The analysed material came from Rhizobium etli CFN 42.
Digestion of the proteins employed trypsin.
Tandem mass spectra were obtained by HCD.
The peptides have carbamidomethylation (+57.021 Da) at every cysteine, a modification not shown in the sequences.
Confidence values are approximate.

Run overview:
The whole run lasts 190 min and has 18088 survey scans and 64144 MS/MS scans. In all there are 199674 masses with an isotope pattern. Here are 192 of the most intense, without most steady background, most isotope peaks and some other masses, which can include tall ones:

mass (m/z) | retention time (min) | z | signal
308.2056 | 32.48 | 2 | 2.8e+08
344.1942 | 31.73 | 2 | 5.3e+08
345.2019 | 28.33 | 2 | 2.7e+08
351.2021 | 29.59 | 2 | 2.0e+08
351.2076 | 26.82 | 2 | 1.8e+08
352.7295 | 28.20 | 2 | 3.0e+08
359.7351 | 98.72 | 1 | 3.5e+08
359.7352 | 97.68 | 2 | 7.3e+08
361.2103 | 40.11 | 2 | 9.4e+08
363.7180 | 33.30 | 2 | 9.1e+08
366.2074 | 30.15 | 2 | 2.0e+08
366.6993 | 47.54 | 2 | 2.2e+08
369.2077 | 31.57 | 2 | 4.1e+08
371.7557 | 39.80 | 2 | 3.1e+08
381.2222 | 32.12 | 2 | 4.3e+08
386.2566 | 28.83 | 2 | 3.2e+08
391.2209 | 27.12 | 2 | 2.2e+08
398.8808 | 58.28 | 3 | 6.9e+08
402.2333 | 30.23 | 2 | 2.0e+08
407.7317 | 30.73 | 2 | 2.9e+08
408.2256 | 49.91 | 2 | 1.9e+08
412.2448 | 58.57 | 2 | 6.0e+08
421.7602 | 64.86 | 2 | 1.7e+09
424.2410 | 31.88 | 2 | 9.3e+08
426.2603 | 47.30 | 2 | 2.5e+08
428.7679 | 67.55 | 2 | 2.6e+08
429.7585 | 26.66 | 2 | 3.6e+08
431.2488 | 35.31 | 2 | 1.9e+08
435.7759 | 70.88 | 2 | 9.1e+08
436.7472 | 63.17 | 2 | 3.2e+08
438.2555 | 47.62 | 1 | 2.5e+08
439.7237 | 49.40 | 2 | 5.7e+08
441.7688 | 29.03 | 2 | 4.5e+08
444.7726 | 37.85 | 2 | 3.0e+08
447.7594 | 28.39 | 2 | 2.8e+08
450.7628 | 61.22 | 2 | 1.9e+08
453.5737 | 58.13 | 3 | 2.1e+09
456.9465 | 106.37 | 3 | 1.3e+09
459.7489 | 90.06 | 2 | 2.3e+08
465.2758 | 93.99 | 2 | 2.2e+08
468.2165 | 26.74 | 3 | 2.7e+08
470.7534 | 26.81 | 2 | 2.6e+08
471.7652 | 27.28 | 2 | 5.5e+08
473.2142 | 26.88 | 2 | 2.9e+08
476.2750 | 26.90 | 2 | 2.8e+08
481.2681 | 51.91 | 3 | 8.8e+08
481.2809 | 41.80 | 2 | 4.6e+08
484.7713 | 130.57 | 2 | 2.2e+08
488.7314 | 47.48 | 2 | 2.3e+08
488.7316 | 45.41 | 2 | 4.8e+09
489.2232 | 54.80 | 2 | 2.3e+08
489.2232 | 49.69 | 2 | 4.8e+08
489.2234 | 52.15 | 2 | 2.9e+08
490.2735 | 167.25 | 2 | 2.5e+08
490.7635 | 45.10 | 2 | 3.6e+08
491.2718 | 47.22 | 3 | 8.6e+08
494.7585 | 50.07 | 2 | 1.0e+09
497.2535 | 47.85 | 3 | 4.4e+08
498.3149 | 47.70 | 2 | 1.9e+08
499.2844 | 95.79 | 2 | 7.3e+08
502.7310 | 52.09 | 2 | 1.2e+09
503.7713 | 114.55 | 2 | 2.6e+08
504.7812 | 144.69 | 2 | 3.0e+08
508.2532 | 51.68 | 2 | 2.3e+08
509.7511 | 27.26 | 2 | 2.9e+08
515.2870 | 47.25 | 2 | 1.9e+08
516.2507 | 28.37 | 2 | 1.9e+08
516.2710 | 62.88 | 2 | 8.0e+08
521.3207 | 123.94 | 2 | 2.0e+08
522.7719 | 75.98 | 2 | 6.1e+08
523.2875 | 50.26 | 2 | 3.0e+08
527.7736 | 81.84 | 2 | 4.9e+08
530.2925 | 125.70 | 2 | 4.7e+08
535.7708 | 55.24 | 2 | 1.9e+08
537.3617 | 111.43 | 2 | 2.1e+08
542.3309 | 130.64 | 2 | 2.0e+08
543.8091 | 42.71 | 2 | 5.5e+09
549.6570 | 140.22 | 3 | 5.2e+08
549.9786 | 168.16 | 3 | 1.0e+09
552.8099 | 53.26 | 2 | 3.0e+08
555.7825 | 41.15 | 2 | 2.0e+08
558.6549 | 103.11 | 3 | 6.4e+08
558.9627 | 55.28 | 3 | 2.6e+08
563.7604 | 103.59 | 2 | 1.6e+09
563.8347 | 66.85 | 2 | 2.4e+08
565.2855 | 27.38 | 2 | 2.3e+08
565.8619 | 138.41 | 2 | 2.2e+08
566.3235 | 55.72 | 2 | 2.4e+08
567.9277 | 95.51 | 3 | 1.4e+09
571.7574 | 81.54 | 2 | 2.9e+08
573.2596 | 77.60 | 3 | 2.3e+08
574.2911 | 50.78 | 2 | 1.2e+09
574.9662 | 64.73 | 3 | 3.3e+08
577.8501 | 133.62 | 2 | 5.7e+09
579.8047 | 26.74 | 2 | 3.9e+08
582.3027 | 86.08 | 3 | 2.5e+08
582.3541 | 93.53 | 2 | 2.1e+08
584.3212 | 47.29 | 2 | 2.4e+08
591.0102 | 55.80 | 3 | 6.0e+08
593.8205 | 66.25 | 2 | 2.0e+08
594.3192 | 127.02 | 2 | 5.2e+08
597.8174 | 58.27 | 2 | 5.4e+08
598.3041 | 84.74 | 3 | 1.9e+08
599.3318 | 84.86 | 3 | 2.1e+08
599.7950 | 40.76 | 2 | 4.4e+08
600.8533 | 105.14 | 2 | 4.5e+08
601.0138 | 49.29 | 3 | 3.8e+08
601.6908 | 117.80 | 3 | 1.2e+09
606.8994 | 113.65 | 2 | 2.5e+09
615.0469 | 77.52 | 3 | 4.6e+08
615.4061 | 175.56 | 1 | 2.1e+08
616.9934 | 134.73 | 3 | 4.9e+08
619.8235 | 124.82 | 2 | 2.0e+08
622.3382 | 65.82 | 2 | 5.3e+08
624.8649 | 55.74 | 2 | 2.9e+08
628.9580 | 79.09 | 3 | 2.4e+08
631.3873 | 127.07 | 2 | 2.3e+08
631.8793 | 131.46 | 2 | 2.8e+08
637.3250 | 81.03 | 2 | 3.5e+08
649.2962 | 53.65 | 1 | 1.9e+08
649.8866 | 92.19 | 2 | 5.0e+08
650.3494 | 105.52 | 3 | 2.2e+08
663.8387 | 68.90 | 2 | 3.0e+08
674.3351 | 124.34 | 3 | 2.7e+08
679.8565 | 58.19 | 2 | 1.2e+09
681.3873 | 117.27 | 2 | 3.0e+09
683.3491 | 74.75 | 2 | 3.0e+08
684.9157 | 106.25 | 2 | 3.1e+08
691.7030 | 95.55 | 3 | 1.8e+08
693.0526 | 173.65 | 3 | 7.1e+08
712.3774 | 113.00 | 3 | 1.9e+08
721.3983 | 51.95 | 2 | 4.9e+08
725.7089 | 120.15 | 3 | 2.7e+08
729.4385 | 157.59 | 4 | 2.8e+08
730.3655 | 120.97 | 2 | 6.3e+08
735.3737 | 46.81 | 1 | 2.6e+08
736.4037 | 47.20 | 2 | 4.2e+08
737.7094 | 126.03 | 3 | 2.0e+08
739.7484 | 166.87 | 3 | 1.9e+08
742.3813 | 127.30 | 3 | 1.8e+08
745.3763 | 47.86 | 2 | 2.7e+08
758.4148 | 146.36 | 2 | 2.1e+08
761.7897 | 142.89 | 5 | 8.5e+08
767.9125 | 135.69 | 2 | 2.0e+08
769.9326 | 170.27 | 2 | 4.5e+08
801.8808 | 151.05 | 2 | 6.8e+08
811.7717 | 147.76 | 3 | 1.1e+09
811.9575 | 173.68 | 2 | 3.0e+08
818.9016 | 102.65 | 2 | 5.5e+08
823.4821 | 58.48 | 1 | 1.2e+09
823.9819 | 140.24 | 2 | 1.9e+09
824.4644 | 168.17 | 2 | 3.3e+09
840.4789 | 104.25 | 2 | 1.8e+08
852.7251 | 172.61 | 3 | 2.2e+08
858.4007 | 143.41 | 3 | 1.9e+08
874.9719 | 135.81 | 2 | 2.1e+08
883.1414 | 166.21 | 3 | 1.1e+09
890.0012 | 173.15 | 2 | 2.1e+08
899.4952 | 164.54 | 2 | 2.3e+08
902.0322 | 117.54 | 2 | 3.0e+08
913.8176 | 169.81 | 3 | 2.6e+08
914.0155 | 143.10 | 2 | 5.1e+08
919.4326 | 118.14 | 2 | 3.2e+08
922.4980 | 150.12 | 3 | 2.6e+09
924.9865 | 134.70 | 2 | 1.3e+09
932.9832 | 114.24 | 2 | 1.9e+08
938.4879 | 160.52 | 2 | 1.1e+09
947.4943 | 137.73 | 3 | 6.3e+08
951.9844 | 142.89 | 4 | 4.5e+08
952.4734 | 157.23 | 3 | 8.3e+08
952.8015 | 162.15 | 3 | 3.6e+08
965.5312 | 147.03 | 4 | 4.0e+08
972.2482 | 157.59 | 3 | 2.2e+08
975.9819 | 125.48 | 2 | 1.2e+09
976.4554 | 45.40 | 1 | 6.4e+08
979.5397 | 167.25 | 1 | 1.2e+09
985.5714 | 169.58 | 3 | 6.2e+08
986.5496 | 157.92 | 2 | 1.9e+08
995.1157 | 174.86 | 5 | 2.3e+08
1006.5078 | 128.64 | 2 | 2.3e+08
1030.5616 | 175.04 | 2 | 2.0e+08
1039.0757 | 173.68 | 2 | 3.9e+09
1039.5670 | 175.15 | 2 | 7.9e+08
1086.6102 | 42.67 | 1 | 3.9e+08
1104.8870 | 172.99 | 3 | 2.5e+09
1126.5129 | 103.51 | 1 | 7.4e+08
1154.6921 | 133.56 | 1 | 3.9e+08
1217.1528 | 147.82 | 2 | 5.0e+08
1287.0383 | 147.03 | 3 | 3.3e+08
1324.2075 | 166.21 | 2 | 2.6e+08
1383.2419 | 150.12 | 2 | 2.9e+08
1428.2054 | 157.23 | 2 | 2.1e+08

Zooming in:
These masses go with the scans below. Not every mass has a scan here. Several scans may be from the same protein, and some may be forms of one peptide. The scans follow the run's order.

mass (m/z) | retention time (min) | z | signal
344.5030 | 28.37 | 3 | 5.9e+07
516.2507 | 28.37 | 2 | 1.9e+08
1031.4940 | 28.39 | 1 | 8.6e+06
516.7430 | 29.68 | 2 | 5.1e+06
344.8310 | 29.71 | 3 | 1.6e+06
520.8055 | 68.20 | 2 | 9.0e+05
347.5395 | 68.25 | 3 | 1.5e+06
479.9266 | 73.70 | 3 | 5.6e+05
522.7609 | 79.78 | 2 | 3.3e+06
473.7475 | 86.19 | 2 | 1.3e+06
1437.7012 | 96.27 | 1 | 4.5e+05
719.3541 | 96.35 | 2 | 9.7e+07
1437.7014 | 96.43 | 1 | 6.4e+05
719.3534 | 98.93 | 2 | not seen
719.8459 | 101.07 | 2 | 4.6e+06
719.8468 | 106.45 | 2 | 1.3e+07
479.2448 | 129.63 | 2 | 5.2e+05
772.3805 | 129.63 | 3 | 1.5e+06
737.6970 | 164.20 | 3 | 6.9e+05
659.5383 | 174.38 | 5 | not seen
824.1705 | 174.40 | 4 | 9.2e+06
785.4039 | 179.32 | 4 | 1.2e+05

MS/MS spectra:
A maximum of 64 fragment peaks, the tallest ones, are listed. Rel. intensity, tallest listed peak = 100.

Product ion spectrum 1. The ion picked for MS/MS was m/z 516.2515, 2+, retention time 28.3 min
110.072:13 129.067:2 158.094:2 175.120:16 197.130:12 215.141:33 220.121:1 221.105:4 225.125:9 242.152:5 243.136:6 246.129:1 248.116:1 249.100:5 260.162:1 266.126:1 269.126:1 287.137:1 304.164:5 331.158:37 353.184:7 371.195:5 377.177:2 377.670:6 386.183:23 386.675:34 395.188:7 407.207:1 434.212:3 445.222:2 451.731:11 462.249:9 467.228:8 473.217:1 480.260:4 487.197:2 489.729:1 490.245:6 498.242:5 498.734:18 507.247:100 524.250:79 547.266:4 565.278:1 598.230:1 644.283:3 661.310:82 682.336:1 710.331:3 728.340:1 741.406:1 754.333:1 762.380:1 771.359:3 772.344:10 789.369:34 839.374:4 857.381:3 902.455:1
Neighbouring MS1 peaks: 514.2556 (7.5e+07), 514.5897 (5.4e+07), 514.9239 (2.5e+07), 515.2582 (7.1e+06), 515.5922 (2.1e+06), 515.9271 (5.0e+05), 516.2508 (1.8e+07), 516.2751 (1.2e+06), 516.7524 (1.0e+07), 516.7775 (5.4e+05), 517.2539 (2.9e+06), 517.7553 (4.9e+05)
Top candidate: ELQHGYER - 0.99
Protein: Hypothetical conserved protein (RHE_CH03272, Q2K550)
Peak assignments: 507.25 = prec-H2O 2+, 661.31 = y(5), 524.25 = y(4), 331.16 = y(5) 2+, 386.68 = y(6)-NH3 2+, 789.37 = y(6), 215.14 = a(2), 386.18 = y(6)-H2O 2+, 175.12 = y(1), 110.07 = immonium H, 451.73 = y(7) 2+, 772.34 = y(6)-NH3, 225.13 = b(2)-H2O, 467.23 = y(3), 395.19 = y(6) 2+, 353.18 = b(3)-H2O, 490.25 = b(4)-H2O, 243.14 = b(2), 242.15 = int LQ, 304.16 = y(2), 371.20 = b(3), 839.37 = b(7)-H2O, 547.27 = b(5)-H2O, 857.38 = b(7), 710.33 = b(6)-H2O, 771.36 = y(6)-H2O, 644.28 = y(5)-NH3, 158.09 = y(1)-NH3, 487.20 = int HGYE, 565.28 = b(5), 728.34 = b(6), 902.46 = y(7), 266.13 = int QH, 287.14 = y(2)-NH3

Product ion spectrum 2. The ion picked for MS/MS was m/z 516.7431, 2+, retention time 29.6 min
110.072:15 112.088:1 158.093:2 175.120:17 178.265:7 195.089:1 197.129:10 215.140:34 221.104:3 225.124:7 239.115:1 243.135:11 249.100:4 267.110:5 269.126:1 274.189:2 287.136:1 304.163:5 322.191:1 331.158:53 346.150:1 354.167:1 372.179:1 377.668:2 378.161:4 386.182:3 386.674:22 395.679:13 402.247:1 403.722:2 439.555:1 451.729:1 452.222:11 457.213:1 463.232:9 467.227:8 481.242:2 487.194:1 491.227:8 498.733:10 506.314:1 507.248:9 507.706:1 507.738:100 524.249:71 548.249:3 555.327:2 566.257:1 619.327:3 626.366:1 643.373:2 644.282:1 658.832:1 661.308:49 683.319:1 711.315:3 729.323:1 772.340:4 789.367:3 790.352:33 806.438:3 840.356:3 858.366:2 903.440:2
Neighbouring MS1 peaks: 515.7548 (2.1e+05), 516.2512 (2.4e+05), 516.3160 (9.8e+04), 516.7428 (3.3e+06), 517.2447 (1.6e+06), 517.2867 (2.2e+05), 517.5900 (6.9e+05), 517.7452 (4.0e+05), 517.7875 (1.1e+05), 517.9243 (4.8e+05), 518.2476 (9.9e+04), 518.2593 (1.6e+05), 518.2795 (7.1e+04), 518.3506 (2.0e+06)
Against scan 1, the neutral mass is about 0.98 Da heavier. The peaks in common include that scan's b(2), y(1), y(2), y(3), y(4), y(5) and y(5) 2+. Moved by the same mass: scan 1's b(3) to 372.18, b(5) to 566.26, b(6) to 729.32, b(7) to 858.37, y(6) to 790.35.
Top candidate: ELQ(+0.98)HGYER - 0.99
Protein: Hypothetical conserved protein (RHE_CH03272, Q2K550)
Peak assignments: 507.74 = prec-H2O 2+, 524.25 = y(4), 331.16 = y(5) 2+, 661.31 = y(5), 215.14 = a(2), 790.35 = y(6), 386.67 = y(6)-H2O 2+, 175.12 = y(1), 110.07 = immonium H, 395.68 = y(6) 2+, 243.14 = b(2), 452.22 = y(7) 2+, 491.23 = b(4)-H2O, 467.23 = y(3), 225.12 = b(2)-H2O, 304.16 = y(2), 267.11 = int Q(+0.98)H, 772.34 = y(6)-H2O, 840.36 = b(7)-H2O, 548.25 = b(5)-H2O, 711.32 = b(6)-H2O, 858.37 = b(7), 158.09 = y(1)-NH3, 903.44 = y(7), 287.14 = y(2)-NH3, 644.28 = y(5)-NH3, 487.19 = int Q(+0.98)HGY, 566.26 = b(5), 239.12 = int Q(+0.98)H-CO, 354.17 = b(3)-H2O, 195.09 = int HG, 112.09 = immonium R-NH3, 729.32 = b(6), 372.18 = b(3)

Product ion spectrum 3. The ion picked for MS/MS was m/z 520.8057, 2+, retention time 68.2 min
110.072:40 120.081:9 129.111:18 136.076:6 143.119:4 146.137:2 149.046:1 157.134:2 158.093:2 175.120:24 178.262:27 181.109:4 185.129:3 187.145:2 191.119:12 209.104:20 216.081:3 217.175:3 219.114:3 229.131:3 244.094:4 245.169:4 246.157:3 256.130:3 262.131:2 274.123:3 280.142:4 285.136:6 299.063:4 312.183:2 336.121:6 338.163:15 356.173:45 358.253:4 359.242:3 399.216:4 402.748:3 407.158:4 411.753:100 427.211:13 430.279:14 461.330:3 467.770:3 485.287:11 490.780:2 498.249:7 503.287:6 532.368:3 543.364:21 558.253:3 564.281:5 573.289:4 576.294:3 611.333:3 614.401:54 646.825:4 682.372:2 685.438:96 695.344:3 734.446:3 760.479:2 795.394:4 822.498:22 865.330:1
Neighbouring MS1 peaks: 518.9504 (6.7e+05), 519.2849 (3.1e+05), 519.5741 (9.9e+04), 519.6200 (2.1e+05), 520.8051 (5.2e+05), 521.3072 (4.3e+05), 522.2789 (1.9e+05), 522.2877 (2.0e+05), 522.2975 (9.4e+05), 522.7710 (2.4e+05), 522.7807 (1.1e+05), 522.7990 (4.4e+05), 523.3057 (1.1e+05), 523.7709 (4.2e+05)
Top candidate: AFHAALAIAR - 0.99
Protein: Metal-dependent hydrolase protein (RHE_CH02619, Q2K6Z5)
Peak assignments: 411.75 = y(8) 2+, 685.44 = y(7), 614.40 = y(6), 356.17 = b(3), 110.07 = immonium H, 175.12 = y(1), 822.50 = y(8), 543.36 = y(5), 209.10 = int HA, 338.16 = b(3)-H2O, 430.28 = y(4), 427.21 = b(4), 191.12 = a(2), 485.29 = y(9) 2+, 120.08 = immonium F, 498.25 = b(5), 285.14 = int FH, 280.14 = int HAA, 181.11 = int HA-CO, 399.22 = a(4), 359.24 = y(3), 246.16 = y(2), 229.13 = y(2)-NH3, 611.33 = b(6), 219.11 = b(2), 185.13 = int AL, 158.09 = y(1)-NH3, 682.37 = b(7), 157.13 = int AL-CO

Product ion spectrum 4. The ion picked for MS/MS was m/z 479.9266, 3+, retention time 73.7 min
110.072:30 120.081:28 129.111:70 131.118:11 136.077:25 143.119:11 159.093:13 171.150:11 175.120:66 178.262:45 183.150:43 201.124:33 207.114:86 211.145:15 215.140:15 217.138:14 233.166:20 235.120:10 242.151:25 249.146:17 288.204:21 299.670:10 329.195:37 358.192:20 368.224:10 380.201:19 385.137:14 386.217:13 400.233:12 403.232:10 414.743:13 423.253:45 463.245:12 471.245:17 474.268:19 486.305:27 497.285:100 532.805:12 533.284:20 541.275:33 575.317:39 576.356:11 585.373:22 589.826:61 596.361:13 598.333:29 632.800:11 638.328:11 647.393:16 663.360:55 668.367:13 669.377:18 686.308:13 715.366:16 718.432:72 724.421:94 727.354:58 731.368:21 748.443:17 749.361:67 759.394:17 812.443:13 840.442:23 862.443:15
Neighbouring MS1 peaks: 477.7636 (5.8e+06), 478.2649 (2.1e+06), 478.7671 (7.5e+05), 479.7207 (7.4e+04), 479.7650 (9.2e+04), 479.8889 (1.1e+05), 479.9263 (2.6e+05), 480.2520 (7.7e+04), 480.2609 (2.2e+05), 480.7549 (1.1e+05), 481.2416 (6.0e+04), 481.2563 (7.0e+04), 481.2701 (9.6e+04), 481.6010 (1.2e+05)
Top candidate: SRAPEWITPAPGR - 0.99
Protein: Metal-dependent hydrolase protein (RHE_CH02619, Q2K6Z5)
Peak assignments: 497.29 = y(5), 175.12 = y(1), 727.35 = b(6), 329.20 = y(3), 541.28 = b(5), 598.33 = y(6), 840.44 = b(7), 471.25 = b(8) 2+, 249.15 = y(5) 2+, 159.09 = immonium W, 812.44 = a(7), 400.23 = y(4), 299.67 = y(6) 2+

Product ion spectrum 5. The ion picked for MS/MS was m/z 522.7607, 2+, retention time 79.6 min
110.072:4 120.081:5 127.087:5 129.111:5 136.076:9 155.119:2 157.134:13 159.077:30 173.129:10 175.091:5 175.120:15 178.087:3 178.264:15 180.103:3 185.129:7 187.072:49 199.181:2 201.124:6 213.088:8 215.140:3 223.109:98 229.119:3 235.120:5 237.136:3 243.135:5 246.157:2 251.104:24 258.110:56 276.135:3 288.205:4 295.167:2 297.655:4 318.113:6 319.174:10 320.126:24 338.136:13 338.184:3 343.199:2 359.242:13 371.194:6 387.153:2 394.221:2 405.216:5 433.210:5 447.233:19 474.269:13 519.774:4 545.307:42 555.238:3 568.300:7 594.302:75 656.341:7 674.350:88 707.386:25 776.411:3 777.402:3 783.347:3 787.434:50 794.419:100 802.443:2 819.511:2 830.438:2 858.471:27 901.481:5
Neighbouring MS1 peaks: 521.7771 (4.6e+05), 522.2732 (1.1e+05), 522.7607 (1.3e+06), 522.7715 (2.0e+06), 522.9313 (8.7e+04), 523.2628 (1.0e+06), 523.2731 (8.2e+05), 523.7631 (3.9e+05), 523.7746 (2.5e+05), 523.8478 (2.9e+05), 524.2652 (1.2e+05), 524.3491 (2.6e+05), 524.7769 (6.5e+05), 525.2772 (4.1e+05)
Top candidate: SYSIFQSGR - 0.99
Protein: Hypothetical conserved protein (RHE_CH03272, Q2K550)
Peak assignments: 794.42 = y(7), 223.11 = a(2), 594.30 = y(5), 707.39 = y(6), 251.10 = b(2), 320.13 = b(3)-H2O, 447.23 = y(4), 175.12 = y(1), 338.14 = b(3), 173.13 = int SI-CO, 319.17 = y(3), 136.08 = immonium Y, 201.12 = int SI, 120.08 = immonium F, 433.21 = b(4)-H2O, 297.66 = y(5) 2+, 776.41 = y(7)-H2O, 276.14 = int FQ
Probably mixed in: DAALEADAIR/2 at m/z 522.77, with 187.07 = b(2), 258.11 = b(3), 288.21 = y(2), 359.24 = y(3), 371.19 = b(4), 474.27 = y(4), 545.31 = y(5), 674.35 = y(6), 787.43 = y(7), 858.47 = y(8)

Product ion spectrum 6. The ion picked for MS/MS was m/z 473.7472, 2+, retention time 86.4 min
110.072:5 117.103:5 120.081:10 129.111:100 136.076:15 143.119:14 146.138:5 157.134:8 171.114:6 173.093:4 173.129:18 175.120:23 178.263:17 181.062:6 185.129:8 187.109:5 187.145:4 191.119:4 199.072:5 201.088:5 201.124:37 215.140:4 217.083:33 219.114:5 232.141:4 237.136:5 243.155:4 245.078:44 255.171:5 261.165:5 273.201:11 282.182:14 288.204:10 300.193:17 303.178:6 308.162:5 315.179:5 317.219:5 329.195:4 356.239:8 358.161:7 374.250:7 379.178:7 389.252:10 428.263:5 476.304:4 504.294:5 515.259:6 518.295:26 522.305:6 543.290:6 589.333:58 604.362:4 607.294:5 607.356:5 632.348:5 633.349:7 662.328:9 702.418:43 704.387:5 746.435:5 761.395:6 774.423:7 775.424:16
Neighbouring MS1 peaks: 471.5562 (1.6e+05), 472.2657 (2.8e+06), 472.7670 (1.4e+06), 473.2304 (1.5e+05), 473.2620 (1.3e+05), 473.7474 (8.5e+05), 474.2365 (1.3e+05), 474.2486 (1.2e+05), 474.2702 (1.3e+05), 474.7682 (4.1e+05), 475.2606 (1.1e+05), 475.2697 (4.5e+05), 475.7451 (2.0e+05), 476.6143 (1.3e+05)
Top candidate: DELAELTR - 0.60; or DEIAELTR - 0.35
Protein: Hypothetical conserved protein (RHE_CH03272, Q2K550)
Peak assignments under the best match: 589.33 = y(5), 245.08 = b(2), 702.42 = y(6), 217.08 = a(2), 518.30 = y(4), 175.12 = y(1), 389.25 = y(3), 358.16 = b(3)

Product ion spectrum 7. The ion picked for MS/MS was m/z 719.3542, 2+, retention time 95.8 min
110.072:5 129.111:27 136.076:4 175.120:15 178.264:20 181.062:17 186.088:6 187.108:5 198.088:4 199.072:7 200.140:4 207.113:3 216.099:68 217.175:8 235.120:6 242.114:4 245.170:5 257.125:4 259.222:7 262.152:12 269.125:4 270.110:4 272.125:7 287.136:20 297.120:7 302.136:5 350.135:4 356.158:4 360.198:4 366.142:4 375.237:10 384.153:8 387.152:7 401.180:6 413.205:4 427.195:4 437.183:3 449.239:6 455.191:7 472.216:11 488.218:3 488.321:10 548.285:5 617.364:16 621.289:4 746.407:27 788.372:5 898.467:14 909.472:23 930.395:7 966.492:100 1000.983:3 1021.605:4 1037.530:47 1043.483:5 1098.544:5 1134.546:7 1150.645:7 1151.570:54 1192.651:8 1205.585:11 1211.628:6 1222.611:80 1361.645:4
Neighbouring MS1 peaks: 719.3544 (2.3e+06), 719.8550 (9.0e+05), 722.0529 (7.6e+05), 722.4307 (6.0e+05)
Top candidate: SQANAGYEELLSR - 0.99
Protein: Hypothetical conserved protein (RHE_CH03272, Q2K550)
Peak assignments: 966.49 = y(8), 1222.61 = y(11), 216.10 = b(2), 1151.57 = y(10), 1037.53 = y(9), 746.41 = y(6), 909.47 = y(7), 287.14 = b(3), 617.36 = y(5), 175.12 = y(1), 262.15 = y(2), 472.22 = b(5), 1205.59 = y(11)-NH3, 488.32 = y(4), 375.24 = y(3), 384.15 = b(4)-NH3, 1134.55 = y(10)-NH3, 455.19 = b(5)-NH3, 199.07 = b(2)-NH3, 186.09 = int AN, 401.18 = b(4), 136.08 = immonium Y, 350.14 = int GYE, 270.11 = b(3)-NH3, 269.13 = b(3)-H2O, 198.09 = b(2)-H2O, 257.13 = int ANA

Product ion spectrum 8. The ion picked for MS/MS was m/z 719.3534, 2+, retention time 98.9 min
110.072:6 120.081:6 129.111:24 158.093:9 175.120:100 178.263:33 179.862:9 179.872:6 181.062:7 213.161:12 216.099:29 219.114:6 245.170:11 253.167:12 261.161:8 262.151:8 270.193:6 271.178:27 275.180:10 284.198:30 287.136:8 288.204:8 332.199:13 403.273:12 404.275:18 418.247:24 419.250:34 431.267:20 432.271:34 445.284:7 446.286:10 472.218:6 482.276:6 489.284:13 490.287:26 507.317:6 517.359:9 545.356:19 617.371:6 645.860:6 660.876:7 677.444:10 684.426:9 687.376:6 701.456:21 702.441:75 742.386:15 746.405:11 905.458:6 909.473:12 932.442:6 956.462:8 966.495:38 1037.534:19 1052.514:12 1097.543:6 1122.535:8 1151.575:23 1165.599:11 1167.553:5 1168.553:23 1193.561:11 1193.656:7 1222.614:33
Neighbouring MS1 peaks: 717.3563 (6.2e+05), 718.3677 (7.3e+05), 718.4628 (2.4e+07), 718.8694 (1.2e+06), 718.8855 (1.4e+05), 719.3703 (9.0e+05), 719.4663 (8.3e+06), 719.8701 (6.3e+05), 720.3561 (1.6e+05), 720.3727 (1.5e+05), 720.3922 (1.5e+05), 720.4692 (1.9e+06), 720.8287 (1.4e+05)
The same precursor as scan 7, but 3 min later. Recurring here: scan 7's y(2), y(5), y(6), y(7), y(8), y(9), y(10) and y(11).
Top candidate: SQANAGYEELLSR - 0.99
Protein: Hypothetical conserved protein (RHE_CH03272, Q2K550)
Peak assignments: 175.12 = y(1), 966.50 = y(8), 1222.61 = y(11), 216.10 = b(2), 1151.58 = y(10), 1037.53 = y(9), 909.47 = y(7), 746.41 = y(6), 158.09 = y(1)-NH3, 287.14 = b(3), 262.15 = y(2), 472.22 = b(5), 617.37 = y(5)

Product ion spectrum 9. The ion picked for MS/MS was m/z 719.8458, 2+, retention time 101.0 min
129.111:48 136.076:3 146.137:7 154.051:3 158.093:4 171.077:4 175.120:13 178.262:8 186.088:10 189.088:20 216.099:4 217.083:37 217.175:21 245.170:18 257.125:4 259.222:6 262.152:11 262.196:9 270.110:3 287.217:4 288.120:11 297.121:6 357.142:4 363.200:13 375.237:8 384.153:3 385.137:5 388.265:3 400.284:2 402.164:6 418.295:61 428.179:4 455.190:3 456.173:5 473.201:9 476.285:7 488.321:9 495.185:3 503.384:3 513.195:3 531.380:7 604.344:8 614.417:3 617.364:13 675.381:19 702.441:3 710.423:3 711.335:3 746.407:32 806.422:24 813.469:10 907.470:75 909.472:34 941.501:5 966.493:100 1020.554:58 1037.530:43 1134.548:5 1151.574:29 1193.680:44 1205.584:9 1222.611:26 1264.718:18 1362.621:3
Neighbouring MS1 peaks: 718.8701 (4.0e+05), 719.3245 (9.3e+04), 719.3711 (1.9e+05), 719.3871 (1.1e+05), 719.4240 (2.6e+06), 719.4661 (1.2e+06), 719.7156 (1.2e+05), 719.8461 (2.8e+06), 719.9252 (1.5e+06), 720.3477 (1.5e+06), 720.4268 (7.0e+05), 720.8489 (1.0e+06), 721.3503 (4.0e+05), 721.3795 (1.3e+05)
Relative to scan 7, this peptide measures about 0.98 Da heavier. The peaks in common include that scan's y(4), y(5), y(6), y(7), y(8), y(9), y(10) and y(11). Moved by the same mass: that scan's b(2) to 217.08, b(3) to 288.12, b(4) to 402.16, b(5) to 473.20.
Top candidate: SQ(+0.98)ANAGYEELLSR - 0.98
Protein: Hypothetical conserved protein (RHE_CH03272, Q2K550)
Peak assignments: 966.49 = y(8), 1037.53 = y(9), 217.08 = b(2), 909.47 = y(7), 746.41 = y(6), 1151.57 = y(10), 1222.61 = y(11), 189.09 = a(2), 175.12 = y(1), 617.36 = y(5), 262.15 = y(2), 288.12 = b(3), 186.09 = int AN, 473.20 = b(5), 488.32 = y(4), 1205.58 = y(11)-NH3, 375.24 = y(3), 402.16 = b(4), 1134.55 = y(10)-NH3, 385.14 = b(4)-NH3, 456.17 = b(5)-NH3, 257.13 = int ANA, 158.09 = y(1)-NH3, 270.11 = b(3)-H2O, 384.15 = b(4)-H2O, 455.19 = b(5)-H2O, 513.20 = b(6)-NH3, 711.34 = prec-NH3 2+, 136.08 = immonium Y

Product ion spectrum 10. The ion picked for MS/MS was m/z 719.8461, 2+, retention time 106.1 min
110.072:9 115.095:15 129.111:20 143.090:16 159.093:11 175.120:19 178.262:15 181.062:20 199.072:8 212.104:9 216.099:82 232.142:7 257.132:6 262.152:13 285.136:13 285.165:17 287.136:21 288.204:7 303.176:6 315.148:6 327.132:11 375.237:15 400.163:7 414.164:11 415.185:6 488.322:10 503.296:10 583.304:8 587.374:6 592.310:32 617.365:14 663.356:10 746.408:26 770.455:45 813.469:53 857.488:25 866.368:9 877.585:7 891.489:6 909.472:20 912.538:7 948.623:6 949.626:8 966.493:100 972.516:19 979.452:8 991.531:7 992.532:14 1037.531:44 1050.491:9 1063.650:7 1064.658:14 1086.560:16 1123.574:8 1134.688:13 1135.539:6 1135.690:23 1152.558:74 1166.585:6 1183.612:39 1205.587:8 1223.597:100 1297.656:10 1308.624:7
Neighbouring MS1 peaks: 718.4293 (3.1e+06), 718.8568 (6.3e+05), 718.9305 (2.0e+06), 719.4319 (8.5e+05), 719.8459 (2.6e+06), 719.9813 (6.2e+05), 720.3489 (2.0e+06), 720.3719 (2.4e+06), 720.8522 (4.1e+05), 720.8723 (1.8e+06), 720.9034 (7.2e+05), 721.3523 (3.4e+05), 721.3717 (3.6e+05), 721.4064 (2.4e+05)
The same precursor as scan 9, but 5 min later. A modification may sit on another residue here, which would move the fragments between the two sites. Shared peaks include that scan's y(2), y(3), y(4), y(5), y(6), y(7), y(8) and y(9).
Top candidate: SQAN(+0.98)AGYEELLSR - 0.99
Protein: Hypothetical conserved protein (RHE_CH03272, Q2K550)
Peak assignments: 966.49 = y(8), 1223.60 = y(11), 216.10 = b(2), 1152.56 = y(10), 1037.53 = y(9), 746.41 = y(6), 287.14 = b(3), 909.47 = y(7), 175.12 = y(1), 375.24 = y(3), 617.37 = y(5), 262.15 = y(2), 488.32 = y(4), 199.07 = b(2)-NH3, 1205.59 = y(11)-H2O, 1135.54 = y(10)-NH3

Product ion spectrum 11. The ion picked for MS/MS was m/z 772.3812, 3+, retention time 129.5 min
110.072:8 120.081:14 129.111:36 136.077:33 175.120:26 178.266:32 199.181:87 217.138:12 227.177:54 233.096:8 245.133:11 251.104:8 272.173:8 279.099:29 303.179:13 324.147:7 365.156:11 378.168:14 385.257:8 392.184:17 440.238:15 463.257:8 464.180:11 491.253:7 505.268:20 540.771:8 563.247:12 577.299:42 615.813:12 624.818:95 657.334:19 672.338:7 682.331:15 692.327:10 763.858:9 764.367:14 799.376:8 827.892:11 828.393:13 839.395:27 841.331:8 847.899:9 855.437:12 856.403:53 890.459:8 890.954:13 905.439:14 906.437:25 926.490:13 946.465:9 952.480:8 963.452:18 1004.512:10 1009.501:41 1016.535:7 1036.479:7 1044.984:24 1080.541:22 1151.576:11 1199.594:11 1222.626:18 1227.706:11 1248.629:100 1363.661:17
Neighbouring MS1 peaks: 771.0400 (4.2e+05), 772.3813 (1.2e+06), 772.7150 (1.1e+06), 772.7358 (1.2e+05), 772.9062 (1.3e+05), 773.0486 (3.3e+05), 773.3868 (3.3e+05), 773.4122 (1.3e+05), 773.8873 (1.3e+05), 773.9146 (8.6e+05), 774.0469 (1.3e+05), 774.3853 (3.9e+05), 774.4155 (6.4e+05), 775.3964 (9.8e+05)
Top candidate: IIYDVGGAYDPAAGIFDHHQR - 0.99
Protein: Metal-dependent hydrolase protein (RHE_CH02619, Q2K6Z5)
Peak assignments: 1248.63 = y(11), 624.82 = y(11) 2+, 199.18 = a(2), 227.18 = b(2), 856.40 = y(16) 2+, 577.30 = y(4), 1009.50 = y(8), 136.08 = immonium Y, 279.10 = int YD, 839.40 = y(6), 175.12 = y(1), 1044.98 = y(19) 2+, 1080.54 = y(9), 505.27 = b(4), 963.45 = y(18) 2+, 392.18 = int IYD, 1363.66 = b(14), 682.33 = y(12) 2+, 440.24 = y(3), 120.08 = immonium F, 764.37 = y(13) 2+ M+1, 378.17 = int YDV, 828.39 = y(15) 2+ M+1, 303.18 = y(2), 615.81 = y(11)-H2O 2+, 827.89 = y(15) 2+, 1151.58 = y(10), 692.33 = y(5), 763.86 = y(13) 2+, 847.90 = y(16)-NH3 2+, 799.38 = y(14) 2+, 251.10 = int YD-CO, 110.07 = immonium H, 540.77 = y(9) 2+, 952.48 = b(9), 491.25 = int IYDV, 1036.48 = y(19)-NH3 2+

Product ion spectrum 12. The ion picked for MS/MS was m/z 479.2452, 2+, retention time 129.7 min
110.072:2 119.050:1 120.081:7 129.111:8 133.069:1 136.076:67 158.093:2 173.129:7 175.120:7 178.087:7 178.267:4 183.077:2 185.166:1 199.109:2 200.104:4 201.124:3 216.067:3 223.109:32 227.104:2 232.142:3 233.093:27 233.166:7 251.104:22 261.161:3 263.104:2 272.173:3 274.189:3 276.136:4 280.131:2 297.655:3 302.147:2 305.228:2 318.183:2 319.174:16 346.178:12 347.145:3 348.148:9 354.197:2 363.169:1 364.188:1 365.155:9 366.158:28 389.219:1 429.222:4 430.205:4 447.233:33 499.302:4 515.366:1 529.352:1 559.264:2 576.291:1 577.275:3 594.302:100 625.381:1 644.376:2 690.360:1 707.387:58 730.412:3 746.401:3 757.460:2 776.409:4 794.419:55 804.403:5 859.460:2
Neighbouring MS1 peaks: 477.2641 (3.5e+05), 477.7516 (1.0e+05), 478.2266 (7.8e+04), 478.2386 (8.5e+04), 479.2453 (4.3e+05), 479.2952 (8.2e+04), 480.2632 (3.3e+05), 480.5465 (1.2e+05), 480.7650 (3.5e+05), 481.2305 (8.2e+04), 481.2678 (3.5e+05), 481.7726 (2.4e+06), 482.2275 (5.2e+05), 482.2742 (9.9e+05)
Relative to scan 5, this peptide measures about 87.03 Da lighter. Recurring here: that scan's y(1), y(3), y(4), y(5), y(5) 2+, y(6) and y(7). Shifted by that mass: scan 5's b(3) to 251.10 (b(2) here).
Top candidate: YSIFQSGR - 0.99
Protein: Hypothetical conserved protein (RHE_CH03272, Q2K550)
Peak assignments: 594.30 = y(5), 136.08 = immonium Y, 707.39 = y(6), 794.42 = y(7), 447.23 = y(4), 223.11 = a(2), 233.09 = b(2)-H2O, 251.10 = b(2), 319.17 = y(3), 346.18 = b(3)-H2O, 173.13 = int SI-CO, 175.12 = y(1), 120.08 = immonium F, 233.17 = int IF-CO, 776.41 = y(7)-H2O, 430.21 = y(4)-NH3, 276.14 = int FQ, 429.22 = y(4)-H2O, 232.14 = y(2), 261.16 = int IF, 201.12 = int SI, 577.28 = y(5)-NH3, 297.66 = y(5) 2+, 158.09 = y(1)-NH3, 302.15 = y(3)-NH3, 354.20 = y(6) 2+, 364.19 = b(3), 576.29 = y(5)-H2O, 389.22 = int IFQ, 690.36 = y(6)-NH3, 363.17 = int FQS

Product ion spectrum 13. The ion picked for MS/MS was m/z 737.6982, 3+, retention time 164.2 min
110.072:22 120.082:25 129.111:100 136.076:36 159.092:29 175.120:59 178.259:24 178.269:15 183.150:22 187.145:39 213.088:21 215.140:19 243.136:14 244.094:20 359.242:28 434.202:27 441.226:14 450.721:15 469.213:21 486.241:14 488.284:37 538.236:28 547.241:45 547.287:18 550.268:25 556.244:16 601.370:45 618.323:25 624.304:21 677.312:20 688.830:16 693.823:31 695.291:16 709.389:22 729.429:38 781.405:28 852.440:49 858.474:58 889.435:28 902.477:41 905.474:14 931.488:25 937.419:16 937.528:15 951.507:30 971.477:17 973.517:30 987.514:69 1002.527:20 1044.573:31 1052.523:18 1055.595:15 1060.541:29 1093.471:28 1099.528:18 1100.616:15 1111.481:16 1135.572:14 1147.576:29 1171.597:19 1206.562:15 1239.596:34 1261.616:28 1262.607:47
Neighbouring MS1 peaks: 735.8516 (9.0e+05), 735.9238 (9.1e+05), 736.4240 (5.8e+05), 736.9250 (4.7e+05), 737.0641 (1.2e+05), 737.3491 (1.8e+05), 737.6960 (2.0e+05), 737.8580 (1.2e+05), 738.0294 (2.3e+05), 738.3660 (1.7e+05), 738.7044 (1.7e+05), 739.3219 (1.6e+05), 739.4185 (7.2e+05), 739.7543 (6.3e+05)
Top candidate: N(+0.98)GTFHHLESSIEEQLEALR - 0.95
Protein: Hypothetical conserved protein (RHE_CH03272, Q2K550)
Peak assignments: 987.51 = y(8), 175.12 = y(1), 858.47 = y(7), 601.37 = y(5), 547.24 = b(10)-H2O 2+, 729.43 = y(6), 488.28 = y(4), 359.24 = y(3), 1093.47 = b(10)-H2O, 120.08 = immonium F, 110.07 = immonium H, 469.21 = b(8) 2+, 677.31 = b(12) 2+, 695.29 = b(6), 556.24 = b(10) 2+, 937.42 = b(8), 1111.48 = b(10), 1206.56 = b(11)-H2O

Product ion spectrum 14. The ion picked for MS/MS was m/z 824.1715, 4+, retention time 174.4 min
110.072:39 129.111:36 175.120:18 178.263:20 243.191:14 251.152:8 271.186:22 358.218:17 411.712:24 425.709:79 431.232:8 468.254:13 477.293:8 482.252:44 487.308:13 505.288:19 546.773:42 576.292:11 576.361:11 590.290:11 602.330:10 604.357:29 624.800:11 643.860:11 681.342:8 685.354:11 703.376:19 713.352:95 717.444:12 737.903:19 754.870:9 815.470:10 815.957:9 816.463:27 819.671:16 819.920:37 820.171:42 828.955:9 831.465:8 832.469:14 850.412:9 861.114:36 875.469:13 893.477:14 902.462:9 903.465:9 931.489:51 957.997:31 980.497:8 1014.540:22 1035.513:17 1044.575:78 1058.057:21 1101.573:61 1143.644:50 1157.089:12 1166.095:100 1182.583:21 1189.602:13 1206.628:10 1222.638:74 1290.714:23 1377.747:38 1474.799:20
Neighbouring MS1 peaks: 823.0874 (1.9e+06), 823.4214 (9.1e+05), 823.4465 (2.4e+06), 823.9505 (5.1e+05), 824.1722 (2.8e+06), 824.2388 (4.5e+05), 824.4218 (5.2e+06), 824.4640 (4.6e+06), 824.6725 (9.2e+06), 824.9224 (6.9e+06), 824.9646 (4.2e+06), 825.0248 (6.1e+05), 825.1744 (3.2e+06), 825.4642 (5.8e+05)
Top candidate: RNGTFHHLESSIEEQLEALRDELAELTR - 0.99
Protein: Hypothetical conserved protein (RHE_CH03272, Q2K550)
Peak assignments: 1166.10 = y(20) 2+, 713.35 = b(6), 425.71 = b(7) 2+, 1222.64 = y(21) 2+, 1101.57 = y(19) 2+, 482.25 = b(8) 2+, 820.17 = prec-NH3 4+ M+1, 546.77 = b(9) 2+, 110.07 = immonium H, 819.92 = prec-NH3 4+, 861.11 = y(22) 3+, 958.00 = y(16) 2+, 1014.54 = y(17) 2+, 1058.06 = y(18) 2+, 175.12 = y(1), 819.67 = prec-H2O 4+, 893.48 = y(15) 2+, 1157.09 = y(20)-H2O 2+, 590.29 = b(10) 2+, 624.80 = b(11)-H2O 2+, 576.29 = b(5), 643.86 = y(11) 2+, 685.35 = a(6), 850.41 = b(7), 754.87 = b(13) 2+, 828.96 = y(14) 2+, 251.15 = int HL, 681.34 = b(12)-H2O 2+, 831.47 = y(7)

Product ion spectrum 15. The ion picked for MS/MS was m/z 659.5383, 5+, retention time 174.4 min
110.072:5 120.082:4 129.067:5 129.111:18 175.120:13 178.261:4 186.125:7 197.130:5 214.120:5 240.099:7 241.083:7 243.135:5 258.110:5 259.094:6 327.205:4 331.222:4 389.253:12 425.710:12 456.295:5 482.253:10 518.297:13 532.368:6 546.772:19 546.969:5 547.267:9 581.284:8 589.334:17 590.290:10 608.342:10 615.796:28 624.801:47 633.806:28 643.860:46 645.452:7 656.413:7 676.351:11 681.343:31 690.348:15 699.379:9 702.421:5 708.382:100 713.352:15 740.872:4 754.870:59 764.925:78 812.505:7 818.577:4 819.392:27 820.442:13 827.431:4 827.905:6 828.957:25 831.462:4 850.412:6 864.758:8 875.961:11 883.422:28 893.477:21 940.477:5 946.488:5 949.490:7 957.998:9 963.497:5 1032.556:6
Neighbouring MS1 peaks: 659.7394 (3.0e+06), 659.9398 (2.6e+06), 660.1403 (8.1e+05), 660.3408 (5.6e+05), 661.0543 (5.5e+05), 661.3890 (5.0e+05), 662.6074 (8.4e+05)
The same neutral mass as scan 14, in a different charge state and at about the same time. Recurring here: scan 14's b(10) 2+, b(13) 2+, y(1), y(7), y(11) 2+, y(14) 2+, y(15) 2+ and y(16) 2+.
Top candidate: RNGTFHHLESSIEEQLEALRDELAELTR - 0.99
Protein: Hypothetical conserved protein (RHE_CH03272, Q2K550)
Peak assignments: 708.38 = y(12) 2+, 764.93 = y(13) 2+, 754.87 = b(13) 2+, 624.80 = b(11)-H2O 2+, 643.86 = y(11) 2+, 681.34 = b(12)-H2O 2+, 883.42 = b(15) 2+, 633.81 = b(11) 2+, 819.39 = b(14) 2+, 828.96 = y(14) 2+, 893.48 = y(15) 2+, 546.77 = b(9) 2+, 589.33 = y(5), 713.35 = b(6), 690.35 = b(12) 2+, 175.12 = y(1), 518.30 = y(4), 820.44 = y(14)-NH3 2+, 425.71 = b(7) 2+, 389.25 = y(3), 590.29 = b(10) 2+, 608.34 = y(10) 2+, 482.25 = b(8) 2+, 958.00 = y(16) 2+, 699.38 = y(12)-H2O 2+, 581.28 = b(10)-H2O 2+, 864.76 = b(22) 3+, 240.10 = int EQ-H2O, 241.08 = int EE-H2O, 949.49 = y(16)-NH3 2+, 186.13 = y(3)-H2O 2+, 259.09 = int EE, 850.41 = b(7), 110.07 = immonium H, 243.14 = int LE, 946.49 = y(8), 702.42 = y(6), 258.11 = int EQ, 963.50 = b(8), 120.08 = immonium F, 831.46 = y(7)

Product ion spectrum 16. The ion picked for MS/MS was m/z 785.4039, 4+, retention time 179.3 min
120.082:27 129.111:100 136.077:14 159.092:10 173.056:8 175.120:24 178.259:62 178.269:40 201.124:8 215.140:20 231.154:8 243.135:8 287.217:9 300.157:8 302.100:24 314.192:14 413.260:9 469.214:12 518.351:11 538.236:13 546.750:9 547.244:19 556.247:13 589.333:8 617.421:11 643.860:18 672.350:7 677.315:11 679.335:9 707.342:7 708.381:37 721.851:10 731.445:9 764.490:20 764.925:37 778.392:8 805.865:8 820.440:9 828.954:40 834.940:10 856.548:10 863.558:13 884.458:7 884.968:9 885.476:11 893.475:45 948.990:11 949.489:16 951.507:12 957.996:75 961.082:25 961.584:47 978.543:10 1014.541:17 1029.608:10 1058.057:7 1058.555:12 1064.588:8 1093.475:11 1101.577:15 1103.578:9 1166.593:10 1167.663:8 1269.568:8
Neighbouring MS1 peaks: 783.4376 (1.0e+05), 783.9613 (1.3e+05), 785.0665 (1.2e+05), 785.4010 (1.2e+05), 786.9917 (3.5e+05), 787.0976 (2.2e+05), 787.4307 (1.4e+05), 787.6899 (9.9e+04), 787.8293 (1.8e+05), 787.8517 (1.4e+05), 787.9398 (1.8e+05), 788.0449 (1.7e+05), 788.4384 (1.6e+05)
Against scan 13, this peptide measures about 927.51 Da heavier. Recurring here: that scan's b(8) 2+, b(10) 2+, b(12) 2+ and y(1).
Top candidate: N(+0.98)GTFHHLESSIEEQLEALRDELAELTR - 0.90
Protein: Hypothetical conserved protein (RHE_CH03272, Q2K550)
Peak assignments: 958.00 = y(16) 2+, 893.48 = y(15) 2+, 828.95 = y(14) 2+, 708.38 = y(12) 2+, 764.93 = y(13) 2+, 120.08 = immonium F, 175.12 = y(1), 215.14 = int LT, 547.24 = b(10)-H2O 2+, 643.86 = y(11) 2+, 1014.54 = y(17) 2+, 949.49 = y(16)-NH3 2+, 1101.58 = y(19) 2+, 556.25 = b(10) 2+, 469.21 = b(8) 2+, 1058.56 = y(18) 2+ M+1, 1093.48 = b(10)-H2O, 948.99 = y(16)-H2O 2+, 885.48 = y(15)-NH3 2+ M+1, 677.32 = b(12) 2+, 820.44 = y(14)-NH3 2+, 884.97 = y(15)-NH3 2+, 589.33 = y(5), 805.87 = b(14) 2+, 173.06 = b(2), 201.12 = int SI, 243.14 = int LE, 1058.06 = y(18) 2+

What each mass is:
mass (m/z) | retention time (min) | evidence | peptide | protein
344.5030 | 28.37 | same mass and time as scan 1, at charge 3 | ELQHGYER | Hypothetical conserved protein (Q2K550)
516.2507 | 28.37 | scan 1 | ELQHGYER | Hypothetical conserved protein (Q2K550)
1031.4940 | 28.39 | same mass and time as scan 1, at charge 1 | ELQHGYER | Hypothetical conserved protein (Q2K550)
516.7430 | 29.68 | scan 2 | ELQ(+0.98)HGYER | Hypothetical conserved protein (Q2K550)
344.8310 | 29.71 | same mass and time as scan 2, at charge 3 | ELQ(+0.98)HGYER | Hypothetical conserved protein (Q2K550)
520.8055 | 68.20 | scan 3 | AFHAALAIAR | Metal-dependent hydrolase protein (Q2K6Z5)
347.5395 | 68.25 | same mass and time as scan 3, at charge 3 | AFHAALAIAR | Metal-dependent hydrolase protein (Q2K6Z5)
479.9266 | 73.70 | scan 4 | SRAPEWITPAPGR | Metal-dependent hydrolase protein (Q2K6Z5)
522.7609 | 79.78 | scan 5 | SYSIFQSGR | Hypothetical conserved protein (Q2K550)
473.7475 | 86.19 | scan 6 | DELAELTR (I or L uncertain) | Hypothetical conserved protein (Q2K550)
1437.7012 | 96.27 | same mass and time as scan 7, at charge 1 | SQANAGYEELLSR | Hypothetical conserved protein (Q2K550)
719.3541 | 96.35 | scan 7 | SQANAGYEELLSR | Hypothetical conserved protein (Q2K550)
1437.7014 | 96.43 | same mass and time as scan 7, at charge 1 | SQANAGYEELLSR | Hypothetical conserved protein (Q2K550)
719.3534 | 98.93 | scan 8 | SQANAGYEELLSR | Hypothetical conserved protein (Q2K550)
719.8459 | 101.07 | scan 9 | SQ(+0.98)ANAGYEELLSR | Hypothetical conserved protein (Q2K550)
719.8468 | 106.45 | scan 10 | SQAN(+0.98)AGYEELLSR | Hypothetical conserved protein (Q2K550)
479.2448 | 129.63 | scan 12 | YSIFQSGR | Hypothetical conserved protein (Q2K550)
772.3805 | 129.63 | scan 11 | IIYDVGGAYDPAAGIFDHHQR | Metal-dependent hydrolase protein (Q2K6Z5)
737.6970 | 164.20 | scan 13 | N(+0.98)GTFHHLESSIEEQLEALR | Hypothetical conserved protein (Q2K550)
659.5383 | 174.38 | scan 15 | RNGTFHHLESSIEEQLEALRDELAELTR | Hypothetical conserved protein (Q2K550)
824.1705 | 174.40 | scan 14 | RNGTFHHLESSIEEQLEALRDELAELTR | Hypothetical conserved protein (Q2K550)
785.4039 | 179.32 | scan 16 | N(+0.98)GTFHHLESSIEEQLEALRDELAELTR | Hypothetical conserved protein (Q2K550)

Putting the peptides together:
- Scans 1, 2, 5, 6, 7, 8, 9, 10, 12, 13, 14, 15 and 16: 8 peptides of Hypothetical conserved protein (RHE_CH03272, Q2K550). These scans cover residues 2-10, 13-40, 55-67 and 74-81 of its 114 residues.
- Scans 3, 4 and 11: 3 peptides of Metal-dependent hydrolase protein (RHE_CH02619, Q2K6Z5). These scans cover residues 36-69 and 161-170 of its 307 residues.